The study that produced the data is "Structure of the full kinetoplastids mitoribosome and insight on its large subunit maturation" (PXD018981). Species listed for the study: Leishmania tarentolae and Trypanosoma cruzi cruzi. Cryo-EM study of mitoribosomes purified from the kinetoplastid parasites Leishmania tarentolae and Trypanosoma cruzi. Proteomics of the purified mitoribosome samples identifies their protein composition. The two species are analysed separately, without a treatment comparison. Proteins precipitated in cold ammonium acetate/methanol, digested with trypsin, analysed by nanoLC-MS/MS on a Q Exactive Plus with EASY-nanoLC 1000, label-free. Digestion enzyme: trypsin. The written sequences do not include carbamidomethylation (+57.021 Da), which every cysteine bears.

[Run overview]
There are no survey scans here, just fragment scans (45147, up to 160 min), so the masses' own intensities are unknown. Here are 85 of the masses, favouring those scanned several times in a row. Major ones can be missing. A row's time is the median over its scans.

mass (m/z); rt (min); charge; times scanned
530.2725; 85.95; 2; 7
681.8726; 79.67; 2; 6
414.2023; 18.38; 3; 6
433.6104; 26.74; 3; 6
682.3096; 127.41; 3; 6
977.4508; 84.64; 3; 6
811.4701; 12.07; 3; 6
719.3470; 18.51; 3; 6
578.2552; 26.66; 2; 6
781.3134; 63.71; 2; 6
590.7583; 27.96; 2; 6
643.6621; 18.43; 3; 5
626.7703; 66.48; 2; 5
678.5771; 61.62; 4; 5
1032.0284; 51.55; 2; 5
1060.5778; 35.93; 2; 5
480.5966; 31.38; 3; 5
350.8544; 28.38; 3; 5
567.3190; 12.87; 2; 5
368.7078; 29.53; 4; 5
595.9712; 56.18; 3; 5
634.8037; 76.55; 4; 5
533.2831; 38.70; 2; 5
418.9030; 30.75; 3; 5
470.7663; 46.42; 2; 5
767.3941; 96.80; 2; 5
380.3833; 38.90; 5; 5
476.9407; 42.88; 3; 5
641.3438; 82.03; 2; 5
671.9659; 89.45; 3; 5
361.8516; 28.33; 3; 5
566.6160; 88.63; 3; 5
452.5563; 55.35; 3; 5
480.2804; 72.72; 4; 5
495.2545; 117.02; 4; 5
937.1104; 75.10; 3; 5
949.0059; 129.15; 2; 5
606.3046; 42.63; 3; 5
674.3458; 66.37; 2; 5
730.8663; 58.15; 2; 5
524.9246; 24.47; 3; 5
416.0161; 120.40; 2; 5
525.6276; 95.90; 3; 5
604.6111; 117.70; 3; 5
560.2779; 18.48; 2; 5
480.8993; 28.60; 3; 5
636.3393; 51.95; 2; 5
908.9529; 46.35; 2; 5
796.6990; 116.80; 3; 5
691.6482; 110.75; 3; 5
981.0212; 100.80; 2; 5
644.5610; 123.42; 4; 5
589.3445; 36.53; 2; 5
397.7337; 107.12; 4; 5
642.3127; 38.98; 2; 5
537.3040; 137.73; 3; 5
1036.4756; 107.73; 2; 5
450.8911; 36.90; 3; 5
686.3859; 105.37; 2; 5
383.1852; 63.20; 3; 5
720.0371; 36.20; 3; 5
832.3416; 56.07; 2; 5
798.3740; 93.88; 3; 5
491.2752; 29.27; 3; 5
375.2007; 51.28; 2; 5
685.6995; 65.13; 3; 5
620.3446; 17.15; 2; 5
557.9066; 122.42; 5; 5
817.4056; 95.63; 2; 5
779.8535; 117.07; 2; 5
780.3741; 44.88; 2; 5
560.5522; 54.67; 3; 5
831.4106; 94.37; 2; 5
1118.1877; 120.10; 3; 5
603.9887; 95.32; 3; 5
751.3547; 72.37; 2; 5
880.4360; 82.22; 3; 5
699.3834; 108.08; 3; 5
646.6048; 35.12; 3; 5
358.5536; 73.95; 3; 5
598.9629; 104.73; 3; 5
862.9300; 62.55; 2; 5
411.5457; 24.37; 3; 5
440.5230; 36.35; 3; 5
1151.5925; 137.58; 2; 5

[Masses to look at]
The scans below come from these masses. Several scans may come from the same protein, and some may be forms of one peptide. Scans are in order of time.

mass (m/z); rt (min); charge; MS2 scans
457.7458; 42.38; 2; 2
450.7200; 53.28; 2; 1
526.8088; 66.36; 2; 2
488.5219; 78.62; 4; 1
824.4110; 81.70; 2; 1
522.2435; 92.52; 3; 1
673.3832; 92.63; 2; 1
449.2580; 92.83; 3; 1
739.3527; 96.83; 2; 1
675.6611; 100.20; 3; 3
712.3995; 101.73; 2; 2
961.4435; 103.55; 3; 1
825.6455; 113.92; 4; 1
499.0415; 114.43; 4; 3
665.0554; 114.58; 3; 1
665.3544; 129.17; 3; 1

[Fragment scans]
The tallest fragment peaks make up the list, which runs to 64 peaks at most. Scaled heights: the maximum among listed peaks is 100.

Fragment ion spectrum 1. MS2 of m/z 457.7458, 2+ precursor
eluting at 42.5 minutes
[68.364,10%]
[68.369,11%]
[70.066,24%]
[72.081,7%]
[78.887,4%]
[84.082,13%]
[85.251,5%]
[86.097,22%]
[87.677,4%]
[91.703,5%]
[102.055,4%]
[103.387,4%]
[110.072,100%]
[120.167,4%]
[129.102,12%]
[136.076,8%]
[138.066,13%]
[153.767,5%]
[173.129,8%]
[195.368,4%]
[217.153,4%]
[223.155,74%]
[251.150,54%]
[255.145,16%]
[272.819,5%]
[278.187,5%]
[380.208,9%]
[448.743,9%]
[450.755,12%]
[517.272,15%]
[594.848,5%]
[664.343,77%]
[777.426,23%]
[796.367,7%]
Peak assignments: -
Call: no confident match

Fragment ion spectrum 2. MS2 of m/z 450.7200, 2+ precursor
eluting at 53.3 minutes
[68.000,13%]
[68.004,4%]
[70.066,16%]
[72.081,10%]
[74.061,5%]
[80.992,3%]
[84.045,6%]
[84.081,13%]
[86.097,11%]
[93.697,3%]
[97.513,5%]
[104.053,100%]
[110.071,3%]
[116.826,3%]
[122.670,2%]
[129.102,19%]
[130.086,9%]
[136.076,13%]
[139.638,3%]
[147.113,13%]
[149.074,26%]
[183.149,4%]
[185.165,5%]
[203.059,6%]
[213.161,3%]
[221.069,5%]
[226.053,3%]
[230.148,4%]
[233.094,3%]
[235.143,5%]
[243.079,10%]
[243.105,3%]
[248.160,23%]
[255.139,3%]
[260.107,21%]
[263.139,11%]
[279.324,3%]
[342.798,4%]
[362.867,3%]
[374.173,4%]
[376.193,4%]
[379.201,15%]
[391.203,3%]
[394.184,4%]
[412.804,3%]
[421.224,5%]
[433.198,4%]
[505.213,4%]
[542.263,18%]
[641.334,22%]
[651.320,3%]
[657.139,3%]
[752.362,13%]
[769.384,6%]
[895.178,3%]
Peak assignments:
147.11 → y(1) +K
248.16 → y(2) +T
379.20 → y(3) +M
542.26 → y(4) +Y
641.33 → y(5) +V
769.38 → y(6) +Q
260.11 → b(2) +MQ
129.10 → y(1)-H2O
130.09 → y(1)-NH3
230.15 → y(2)-H2O
752.36 → y(6)-NH3
376.19 → y(6)-H2O^2+
243.08 → b(2)-NH3
505.21 → b(4)-NH3
233.09 → int MT
235.14 → int VY-CO
263.14 → int VY
72.08 → imm V
74.06 → imm T
84.05 → imm Q-NH3
84.08 → imm K-NH3
104.05 → imm M
136.08 → imm Y
Call: MQVYMTK
Assignment confidence: secure, 99%
Also possible: none
Source protein: Uncharacterized protein (C3747_21g175, A0A2V2X7T2, Trypanosoma cruzi)

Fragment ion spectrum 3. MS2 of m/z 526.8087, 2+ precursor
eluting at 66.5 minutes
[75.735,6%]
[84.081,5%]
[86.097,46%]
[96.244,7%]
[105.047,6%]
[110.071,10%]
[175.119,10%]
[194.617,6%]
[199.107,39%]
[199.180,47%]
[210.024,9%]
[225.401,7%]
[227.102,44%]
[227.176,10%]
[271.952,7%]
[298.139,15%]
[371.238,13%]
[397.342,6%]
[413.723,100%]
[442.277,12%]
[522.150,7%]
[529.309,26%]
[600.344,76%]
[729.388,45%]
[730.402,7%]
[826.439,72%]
Peak assignments:
175.12 → y(1) +R
371.24 → y(3) +PV
442.28 → y(4) +A
529.31 → y(5) +S
600.34 → y(6) +A
729.39 → y(7) +E
826.44 → y(8) +P
413.72 → y(8)^2+
227.18 → b(2) +LL
199.18 → a(2)
199.11 → int PE-CO
227.10 → int PE
298.14 → int PEA
86.10 → imm L/I
Call: LLPEASAPVR
Assignment confidence: secure, 99%
Also possible: none
Source protein: Uncharacterized protein (C3747_21g175, A0A2V2X7T2, Trypanosoma cruzi)

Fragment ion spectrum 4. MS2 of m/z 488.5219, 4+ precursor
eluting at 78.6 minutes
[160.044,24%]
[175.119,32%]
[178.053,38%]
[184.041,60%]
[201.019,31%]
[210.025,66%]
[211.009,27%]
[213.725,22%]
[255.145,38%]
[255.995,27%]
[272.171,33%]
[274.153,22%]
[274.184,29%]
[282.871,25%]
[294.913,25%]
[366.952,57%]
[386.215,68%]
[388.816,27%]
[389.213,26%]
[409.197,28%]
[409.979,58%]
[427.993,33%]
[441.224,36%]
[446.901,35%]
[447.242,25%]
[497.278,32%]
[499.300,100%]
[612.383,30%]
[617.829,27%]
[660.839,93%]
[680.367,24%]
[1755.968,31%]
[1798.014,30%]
Peak assignments: -
Call: unassigned

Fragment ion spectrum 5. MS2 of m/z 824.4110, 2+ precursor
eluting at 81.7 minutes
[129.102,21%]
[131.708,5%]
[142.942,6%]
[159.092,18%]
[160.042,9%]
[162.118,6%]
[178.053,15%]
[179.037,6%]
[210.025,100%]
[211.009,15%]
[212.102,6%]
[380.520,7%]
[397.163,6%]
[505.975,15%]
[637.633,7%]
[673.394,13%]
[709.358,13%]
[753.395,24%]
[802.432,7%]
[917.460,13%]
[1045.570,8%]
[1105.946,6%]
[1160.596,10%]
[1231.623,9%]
Peak assignments:
673.39 → y(6)
802.43 → y(7) +E
917.46 → y(8) +D
1045.57 → y(9) +K
1160.60 → y(10) +D
1231.62 → y(11) +A
709.36 → y(12)^2+ +W
212.10 → b(3)-H2O
159.09 → imm W
Call: GTAWADKDEGLSLQR with an M+1 precursor
Assignment confidence: secure, 99%
Also possible: none
Source protein: Uncharacterized protein (ECC02_003237, A0A7J6YB21, Trypanosoma cruzi)

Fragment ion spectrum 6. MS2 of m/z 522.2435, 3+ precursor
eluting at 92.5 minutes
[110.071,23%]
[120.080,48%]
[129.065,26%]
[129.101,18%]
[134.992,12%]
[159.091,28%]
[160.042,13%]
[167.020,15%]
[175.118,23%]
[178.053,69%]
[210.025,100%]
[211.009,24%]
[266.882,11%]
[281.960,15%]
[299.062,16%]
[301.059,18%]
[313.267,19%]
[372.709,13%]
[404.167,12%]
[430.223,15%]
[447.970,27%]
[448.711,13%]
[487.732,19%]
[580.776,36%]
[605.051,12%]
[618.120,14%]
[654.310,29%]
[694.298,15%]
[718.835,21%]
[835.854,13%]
Peak assignments:
175.12 → y(1) +R
372.71 → y(6)^2+
430.22 → y(7)^2+ +D
487.73 → y(8)^2+ +D
580.78 → y(9)^2+ +W
654.31 → y(10)^2+ +F
718.84 → y(11)^2+ +E
129.07 → b(2) +GA
120.08 → imm F
159.09 → imm W
Call: GAEFWDDAVNRER
Assignment confidence: secure, 99%
Also possible: none
Source protein: Uncharacterized protein (ECC02_003237, A0A7J6YB21, Trypanosoma cruzi)

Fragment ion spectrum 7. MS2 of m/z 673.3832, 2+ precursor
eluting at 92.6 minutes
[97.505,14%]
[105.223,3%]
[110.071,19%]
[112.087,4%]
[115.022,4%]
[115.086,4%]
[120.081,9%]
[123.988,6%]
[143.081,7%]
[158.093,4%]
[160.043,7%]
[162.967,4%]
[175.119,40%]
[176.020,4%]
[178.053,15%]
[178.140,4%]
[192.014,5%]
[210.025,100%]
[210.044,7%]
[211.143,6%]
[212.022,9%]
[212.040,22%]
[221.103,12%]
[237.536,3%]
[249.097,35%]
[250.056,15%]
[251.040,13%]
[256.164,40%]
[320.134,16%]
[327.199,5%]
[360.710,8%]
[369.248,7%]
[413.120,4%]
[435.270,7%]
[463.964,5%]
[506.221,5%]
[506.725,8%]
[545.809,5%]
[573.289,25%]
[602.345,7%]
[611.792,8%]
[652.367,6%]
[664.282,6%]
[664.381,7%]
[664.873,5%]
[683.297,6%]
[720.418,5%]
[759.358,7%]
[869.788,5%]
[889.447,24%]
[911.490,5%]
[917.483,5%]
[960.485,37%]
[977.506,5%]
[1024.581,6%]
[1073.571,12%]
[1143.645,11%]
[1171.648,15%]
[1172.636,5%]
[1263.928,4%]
Peak assignments:
175.12 → y(1) +R
435.27 → y(3) +LF
720.42 → y(5) +RE
977.51 → y(8) +AGE
545.81 → y(9)^2+ +I
602.35 → y(10)^2+ +L
143.08 → b(2) +AA
256.16 → b(3) +L
369.25 → b(4) +I
911.49 → b(9)
1024.58 → b(10) +L
1171.65 → b(11) +F
158.09 → y(1)-NH3
889.45 → y(7)-NH3
960.49 → y(8)-NH3
1073.57 → y(9)-NH3
115.09 → a(2)
1143.65 → a(11)
664.38 → p-H2O^2+
664.87 → p-NH3^2+
112.09 → imm R-NH3
120.08 → imm F
Call: AALIAGERELFR
Assignment confidence: secure, 99%
Also possible: none
Source protein: Uncharacterized protein (C3747_21g175, A0A2V2X7T2, Trypanosoma cruzi)

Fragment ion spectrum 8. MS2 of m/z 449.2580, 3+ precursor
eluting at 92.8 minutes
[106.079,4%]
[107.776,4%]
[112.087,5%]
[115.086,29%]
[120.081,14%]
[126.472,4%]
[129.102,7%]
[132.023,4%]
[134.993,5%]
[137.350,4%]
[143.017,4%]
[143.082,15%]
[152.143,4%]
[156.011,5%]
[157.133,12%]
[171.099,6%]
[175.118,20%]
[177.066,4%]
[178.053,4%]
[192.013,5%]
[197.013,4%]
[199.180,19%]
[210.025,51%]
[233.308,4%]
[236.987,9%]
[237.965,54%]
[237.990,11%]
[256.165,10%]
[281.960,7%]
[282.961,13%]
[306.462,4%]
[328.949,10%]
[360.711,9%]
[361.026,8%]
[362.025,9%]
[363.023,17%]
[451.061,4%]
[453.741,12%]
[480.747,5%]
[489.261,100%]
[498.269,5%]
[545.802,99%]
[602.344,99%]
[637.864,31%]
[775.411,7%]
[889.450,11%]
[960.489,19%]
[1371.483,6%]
The same neutral mass as scan 7, at another charge and at about the same time. Shared peaks include scan 7's b(2), b(3), y(1), y(9)^2+ and y(10)^2+.
Peak assignments:
175.12 → y(1) +R
360.71 → y(5)^2+
453.74 → y(7)^2+ +GE
489.26 → y(8)^2+ +A
545.80 → y(9)^2+ +I
602.34 → y(10)^2+ +L
637.86 → y(11)^2+ +A
143.08 → b(2) +AA
256.17 → b(3) +L
889.45 → y(7)-NH3
960.49 → y(8)-NH3
480.75 → y(8)-NH3^2+
115.09 → a(2)
112.09 → imm R-NH3
120.08 → imm F
Call: AALIAGERELFR
Assignment confidence: secure, 99%
Also possible: none
Source protein: Uncharacterized protein (C3747_21g175, A0A2V2X7T2, Trypanosoma cruzi)

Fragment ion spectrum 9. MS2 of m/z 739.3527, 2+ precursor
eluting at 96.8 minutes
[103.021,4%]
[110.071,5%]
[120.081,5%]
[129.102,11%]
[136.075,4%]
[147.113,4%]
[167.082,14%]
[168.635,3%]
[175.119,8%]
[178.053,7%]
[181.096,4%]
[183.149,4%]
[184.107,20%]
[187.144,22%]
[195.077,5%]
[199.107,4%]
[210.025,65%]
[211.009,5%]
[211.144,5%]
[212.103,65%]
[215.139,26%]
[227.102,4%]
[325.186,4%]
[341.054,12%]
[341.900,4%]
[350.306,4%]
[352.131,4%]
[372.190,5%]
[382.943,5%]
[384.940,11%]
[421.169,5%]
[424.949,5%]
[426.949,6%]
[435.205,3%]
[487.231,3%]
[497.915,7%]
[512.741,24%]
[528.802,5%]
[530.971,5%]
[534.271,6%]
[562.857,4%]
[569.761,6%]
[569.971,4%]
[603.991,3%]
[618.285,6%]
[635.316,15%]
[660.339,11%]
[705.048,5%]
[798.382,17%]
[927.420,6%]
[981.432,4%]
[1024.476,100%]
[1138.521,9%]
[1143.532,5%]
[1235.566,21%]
Peak assignments:
175.12 → y(1) +R
435.21 → y(3) +ME
534.27 → y(4) +V
635.32 → y(5) +T
798.38 → y(6) +Y
927.42 → y(7) +E
1024.48 → y(8) +P
512.74 → y(8)^2+
1138.52 → y(9) +N
569.76 → y(9)^2+
1235.57 → y(10) +P
618.29 → y(10)^2+
215.14 → a(2)
183.15 → int IP-CO
184.11 → int PN-CO
199.11 → int PE-CO
211.14 → int IP
212.10 → int PN
227.10 → int PE
325.19 → int IPN
136.08 → imm Y
Call: EIPNPEYTVMER
Assignment confidence: secure, 99%
Also possible: none
Source protein: Uncharacterized protein (C3747_21g175, A0A2V2X7T2, Trypanosoma cruzi)

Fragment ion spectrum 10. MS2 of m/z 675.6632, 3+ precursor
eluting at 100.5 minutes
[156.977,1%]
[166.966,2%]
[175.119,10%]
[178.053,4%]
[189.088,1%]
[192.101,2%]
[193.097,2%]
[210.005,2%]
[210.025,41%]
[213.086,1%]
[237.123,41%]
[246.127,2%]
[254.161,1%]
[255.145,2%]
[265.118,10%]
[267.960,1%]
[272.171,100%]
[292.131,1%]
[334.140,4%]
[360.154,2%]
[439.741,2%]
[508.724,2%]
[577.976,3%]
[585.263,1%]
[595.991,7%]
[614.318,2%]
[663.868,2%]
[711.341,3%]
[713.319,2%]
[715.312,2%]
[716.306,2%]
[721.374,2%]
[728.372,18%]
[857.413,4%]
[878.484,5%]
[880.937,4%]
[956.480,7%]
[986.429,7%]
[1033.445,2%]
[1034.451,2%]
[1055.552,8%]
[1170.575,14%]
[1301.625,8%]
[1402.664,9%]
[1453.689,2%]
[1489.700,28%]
Peak assignments:
175.12 → y(1) +R
272.17 → y(2) +P
721.37 → y(12)^2+
880.94 → y(15)^2+ +STM
265.12 → b(2) +TY
254.16 → y(2)-H2O
255.15 → y(2)-NH3
334.14 → b(3)-H2O
237.12 → a(2)
189.09 → int ST
213.09 → int DP
728.37 → int PPVRYD
Call: TYSTMDVVEPPVRYDPR
Assignment confidence: probable, 90%
Also possible: none
Source protein: Uncharacterized protein (C3747_21g175, A0A2V2X7T2, Trypanosoma cruzi)

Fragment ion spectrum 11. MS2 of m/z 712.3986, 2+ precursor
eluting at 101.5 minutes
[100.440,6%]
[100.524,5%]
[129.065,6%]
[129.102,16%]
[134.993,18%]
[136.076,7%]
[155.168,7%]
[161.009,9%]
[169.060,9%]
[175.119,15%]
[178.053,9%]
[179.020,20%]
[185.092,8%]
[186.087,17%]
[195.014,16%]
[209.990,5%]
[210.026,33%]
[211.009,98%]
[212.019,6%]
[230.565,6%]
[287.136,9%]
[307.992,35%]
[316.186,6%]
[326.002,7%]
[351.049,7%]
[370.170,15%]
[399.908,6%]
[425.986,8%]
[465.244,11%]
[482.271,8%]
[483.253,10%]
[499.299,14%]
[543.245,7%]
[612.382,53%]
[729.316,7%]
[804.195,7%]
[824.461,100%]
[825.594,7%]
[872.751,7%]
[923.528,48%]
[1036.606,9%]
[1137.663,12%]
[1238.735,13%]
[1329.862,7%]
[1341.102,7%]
Peak assignments:
175.12 → y(1) +R
499.30 → y(4) +PQV
612.38 → y(5) +I
824.46 → y(7) +PD
923.53 → y(8) +V
1036.61 → y(9) +I
1137.66 → y(10) +T
186.09 → b(2) +GQ
287.14 → b(3) +T
482.27 → y(4)-NH3
169.06 → b(2)-NH3
370.17 → b(4)-H2O
483.25 → b(5)-H2O
316.19 → int TTI
Call: GQTTIVPDIPQVR
Assignment confidence: uncertain, 50%
Also possible: GQTTIVPDLPQVR [uncertain, 50%]
Source protein: Ribosomal protein L30 ferredoxin-like fold domain-containing protein (LtaPh_0408300, A0A640K8G1, Leishmania tarentolae)

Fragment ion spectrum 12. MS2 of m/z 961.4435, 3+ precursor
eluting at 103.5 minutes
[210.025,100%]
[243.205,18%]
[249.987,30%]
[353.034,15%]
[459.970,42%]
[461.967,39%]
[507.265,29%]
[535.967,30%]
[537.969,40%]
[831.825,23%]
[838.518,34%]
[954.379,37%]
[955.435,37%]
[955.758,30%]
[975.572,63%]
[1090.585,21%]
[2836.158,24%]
Peak assignments: -
Call: no reliable match

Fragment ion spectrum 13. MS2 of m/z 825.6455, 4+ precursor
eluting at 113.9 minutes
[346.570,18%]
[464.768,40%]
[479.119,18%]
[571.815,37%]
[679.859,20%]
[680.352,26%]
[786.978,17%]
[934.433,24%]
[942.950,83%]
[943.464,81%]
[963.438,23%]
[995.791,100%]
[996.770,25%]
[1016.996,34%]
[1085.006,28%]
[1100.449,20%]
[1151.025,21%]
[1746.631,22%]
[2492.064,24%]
Peak assignments:
464.77 → y(8)^2+
571.82 → y(10)^2+ +VD
679.86 → y(12)^2+ +TD
942.95 → y(18)^2+
1085.01 → y(20)^2+ +HF
934.43 → y(18)-NH3^2+
Call: SILPSDGQAEMHFPAGDADTDVDLPTSQARR with an M+2 precursor
Assignment confidence: uncertain, 60%
Also possible: none
Source protein: Uncharacterized protein (ECC02_003237, A0A7J6YB21, Trypanosoma cruzi), if the peptide is right

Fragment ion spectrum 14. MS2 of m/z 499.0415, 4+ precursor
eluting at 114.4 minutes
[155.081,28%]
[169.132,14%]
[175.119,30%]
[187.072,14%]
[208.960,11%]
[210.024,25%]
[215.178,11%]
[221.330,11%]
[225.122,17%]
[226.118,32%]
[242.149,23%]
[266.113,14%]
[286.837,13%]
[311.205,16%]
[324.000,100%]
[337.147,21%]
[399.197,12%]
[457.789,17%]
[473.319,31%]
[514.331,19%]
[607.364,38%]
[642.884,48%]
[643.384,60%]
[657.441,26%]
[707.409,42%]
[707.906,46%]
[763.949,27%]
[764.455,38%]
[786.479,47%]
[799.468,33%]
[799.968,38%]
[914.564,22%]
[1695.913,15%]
Peak assignments:
175.12 → y(1) +R
473.32 → y(4) +GLK
657.44 → y(6) +AL
786.48 → y(7) +E
914.56 → y(8) +K
457.79 → y(8)^2+
514.33 → y(9)^2+ +L
607.36 → y(11)^2+ +GE
642.88 → y(12)^2+ +A
707.41 → y(13)^2+ +E
763.95 → y(14)^2+ +L
799.47 → y(15)^2+ +A
242.15 → b(2) +LQ
225.12 → b(2)-NH3
155.08 → int GP
187.07 → int GE
226.12 → int GPA
643.38 → y(12)^2+ 13C
707.91 → y(13)^2+ 13C
764.46 → y(14)^2+ 13C
799.97 → y(15)^2+ 13C
Call: LQGPALEAGELKEALGLKR
Assignment confidence: secure, 99%
Also possible: none
Source protein: Uncharacterized protein (ECC02_003237, A0A7J6YB21, Trypanosoma cruzi)

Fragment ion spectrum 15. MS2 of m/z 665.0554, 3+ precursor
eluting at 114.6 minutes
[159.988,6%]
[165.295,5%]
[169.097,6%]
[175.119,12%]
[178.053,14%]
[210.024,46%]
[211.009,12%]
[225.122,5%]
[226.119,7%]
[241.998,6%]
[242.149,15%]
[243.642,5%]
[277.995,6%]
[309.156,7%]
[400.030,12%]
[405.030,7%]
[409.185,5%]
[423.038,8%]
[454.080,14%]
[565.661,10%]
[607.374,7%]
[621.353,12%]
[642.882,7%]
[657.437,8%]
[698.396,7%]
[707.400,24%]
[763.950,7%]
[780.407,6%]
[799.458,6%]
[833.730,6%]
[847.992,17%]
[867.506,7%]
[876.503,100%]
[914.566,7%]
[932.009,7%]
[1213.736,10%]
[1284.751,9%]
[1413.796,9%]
Same neutral mass as scan 14, at another charge and at about the same time. Shared peaks include scan 14's y(1), y(6), y(8), y(11)^2+, y(12)^2+, y(13)^2+, y(14)^2+ and y(15)^2+.
Peak assignments:
175.12 → y(1) +R
657.44 → y(6)
914.57 → y(8) +KE
1213.74 → y(11) +GEL
607.37 → y(11)^2+
1284.75 → y(12) +A
642.88 → y(12)^2+
1413.80 → y(13) +E
707.40 → y(13)^2+
763.95 → y(14)^2+ +L
799.46 → y(15)^2+ +A
847.99 → y(16)^2+ +P
565.66 → y(16)^3+
876.50 → y(17)^2+ +G
242.15 → b(2) +LQ
698.40 → y(13)-H2O^2+
867.51 → y(17)-H2O^2+
932.01 → y(18)-NH3^2+
225.12 → b(2)-NH3
169.10 → int PA
226.12 → int GPA
Call: LQGPALEAGELKEALGLKR
Assignment confidence: secure, 99%
Also possible: none
Source protein: Uncharacterized protein (ECC02_003237, A0A7J6YB21, Trypanosoma cruzi)

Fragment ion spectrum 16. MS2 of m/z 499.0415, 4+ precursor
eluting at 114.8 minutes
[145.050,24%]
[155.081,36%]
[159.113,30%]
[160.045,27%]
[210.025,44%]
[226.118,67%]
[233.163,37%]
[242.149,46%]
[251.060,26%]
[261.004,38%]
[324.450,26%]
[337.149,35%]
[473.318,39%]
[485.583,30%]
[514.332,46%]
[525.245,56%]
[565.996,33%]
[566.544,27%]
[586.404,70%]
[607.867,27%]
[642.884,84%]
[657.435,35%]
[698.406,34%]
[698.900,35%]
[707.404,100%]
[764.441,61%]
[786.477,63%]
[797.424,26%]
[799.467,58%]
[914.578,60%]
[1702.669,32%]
Same precursor as scan 14 and at about the same time. Shared peaks include scan 14's y(4), y(6), y(7), y(8), y(9)^2+, y(12)^2+, y(13)^2+ and y(15)^2+.
Peak assignments:
473.32 → y(4)
586.40 → y(5) +L
657.44 → y(6) +A
786.48 → y(7) +E
914.58 → y(8) +K
514.33 → y(9)^2+ +L
642.88 → y(12)^2+ +AGE
707.40 → y(13)^2+ +E
799.47 → y(15)^2+ +AL
242.15 → b(2) +LQ
698.41 → y(13)-H2O^2+
698.90 → y(13)-NH3^2+
155.08 → int GP
226.12 → int GPA
Call: LQGPALEAGELKEALGLKR
Assignment confidence: secure, 99%
Also possible: none
Source protein: Uncharacterized protein (ECC02_003237, A0A7J6YB21, Trypanosoma cruzi)

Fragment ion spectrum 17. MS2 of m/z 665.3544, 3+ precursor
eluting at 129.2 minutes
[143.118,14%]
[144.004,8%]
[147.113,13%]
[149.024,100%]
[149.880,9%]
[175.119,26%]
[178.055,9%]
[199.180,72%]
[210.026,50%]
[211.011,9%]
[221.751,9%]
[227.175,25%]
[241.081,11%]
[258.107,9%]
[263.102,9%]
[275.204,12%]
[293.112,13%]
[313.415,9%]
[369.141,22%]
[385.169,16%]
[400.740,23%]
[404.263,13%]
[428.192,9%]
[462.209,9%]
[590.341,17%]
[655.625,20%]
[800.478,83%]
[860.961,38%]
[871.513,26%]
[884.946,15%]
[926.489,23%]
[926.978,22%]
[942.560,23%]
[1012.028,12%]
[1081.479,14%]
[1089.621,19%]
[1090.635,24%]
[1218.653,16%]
Peak assignments:
175.12 → y(1) +R
404.26 → y(3) +TK
590.34 → y(4) +W
800.48 → y(6) +PL
400.74 → y(6)^2+
871.51 → y(7) +A
942.56 → y(8) +A
1089.62 → y(9) +F
1218.65 → y(10) +E
227.18 → b(2) +LL
199.18 → a(2)
258.11 → int EQ
293.11 → int YE
Call: LLEEQYEFAAPLWTKR
Assignment confidence: secure, 99%
Also possible: none
Source protein: Uncharacterized protein (C3747_21g175, A0A2V2X7T2, Trypanosoma cruzi)

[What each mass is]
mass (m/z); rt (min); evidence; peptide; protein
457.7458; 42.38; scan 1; not assigned; -
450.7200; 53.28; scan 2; MQVYMTK; Uncharacterized protein (A0A2V2X7T2)
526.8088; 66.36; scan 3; LLPEASAPVR; Uncharacterized protein (A0A2V2X7T2)
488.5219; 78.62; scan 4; not assigned; -
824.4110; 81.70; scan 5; GTAWADKDEGLSLQR with an M+1 precursor; Uncharacterized protein (A0A7J6YB21)
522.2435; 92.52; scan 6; GAEFWDDAVNRER; Uncharacterized protein (A0A7J6YB21)
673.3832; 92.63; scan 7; AALIAGERELFR; Uncharacterized protein (A0A2V2X7T2)
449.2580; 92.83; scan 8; AALIAGERELFR; Uncharacterized protein (A0A2V2X7T2)
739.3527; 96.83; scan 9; EIPNPEYTVMER; Uncharacterized protein (A0A2V2X7T2)
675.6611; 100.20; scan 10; TYSTMDVVEPPVRYDPR; Uncharacterized protein (A0A2V2X7T2)
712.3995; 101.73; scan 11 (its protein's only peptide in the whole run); GQTTIVPDIPQVR (I or L uncertain); Ribosomal protein L30 ferredoxin-like fold domain-containing protein (A0A640K8G1) (rests on one peptide)
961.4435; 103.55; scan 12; not assigned; -
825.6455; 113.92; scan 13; SILPSDGQAEMHFPAGDADTDVDLPTSQARR with an M+2 precursor (uncertain); Uncharacterized protein (A0A7J6YB21), if the peptide is right
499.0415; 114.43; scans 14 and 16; LQGPALEAGELKEALGLKR; Uncharacterized protein (A0A7J6YB21)
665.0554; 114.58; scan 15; LQGPALEAGELKEALGLKR; Uncharacterized protein (A0A7J6YB21)
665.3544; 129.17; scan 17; LLEEQYEFAAPLWTKR; Uncharacterized protein (A0A2V2X7T2)

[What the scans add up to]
- Scans 2, 3, 7, 8, 9, 10 and 17: 6 peptides of Uncharacterized protein (C3747_21g175, A0A2V2X7T2, Trypanosoma cruzi). These scans cover residues 66-82, 562-573, 596-605, 611-622, 633-639 and 656-671 of its 692 residues.
- Scans 5, 6, 14, 15 and 16: 3 peptides of Uncharacterized protein (ECC02_003237, A0A7J6YB21, Trypanosoma cruzi). These scans cover residues 377-389, 678-692 and 783-801 of its 831 residues. Scan 13 may belong here too.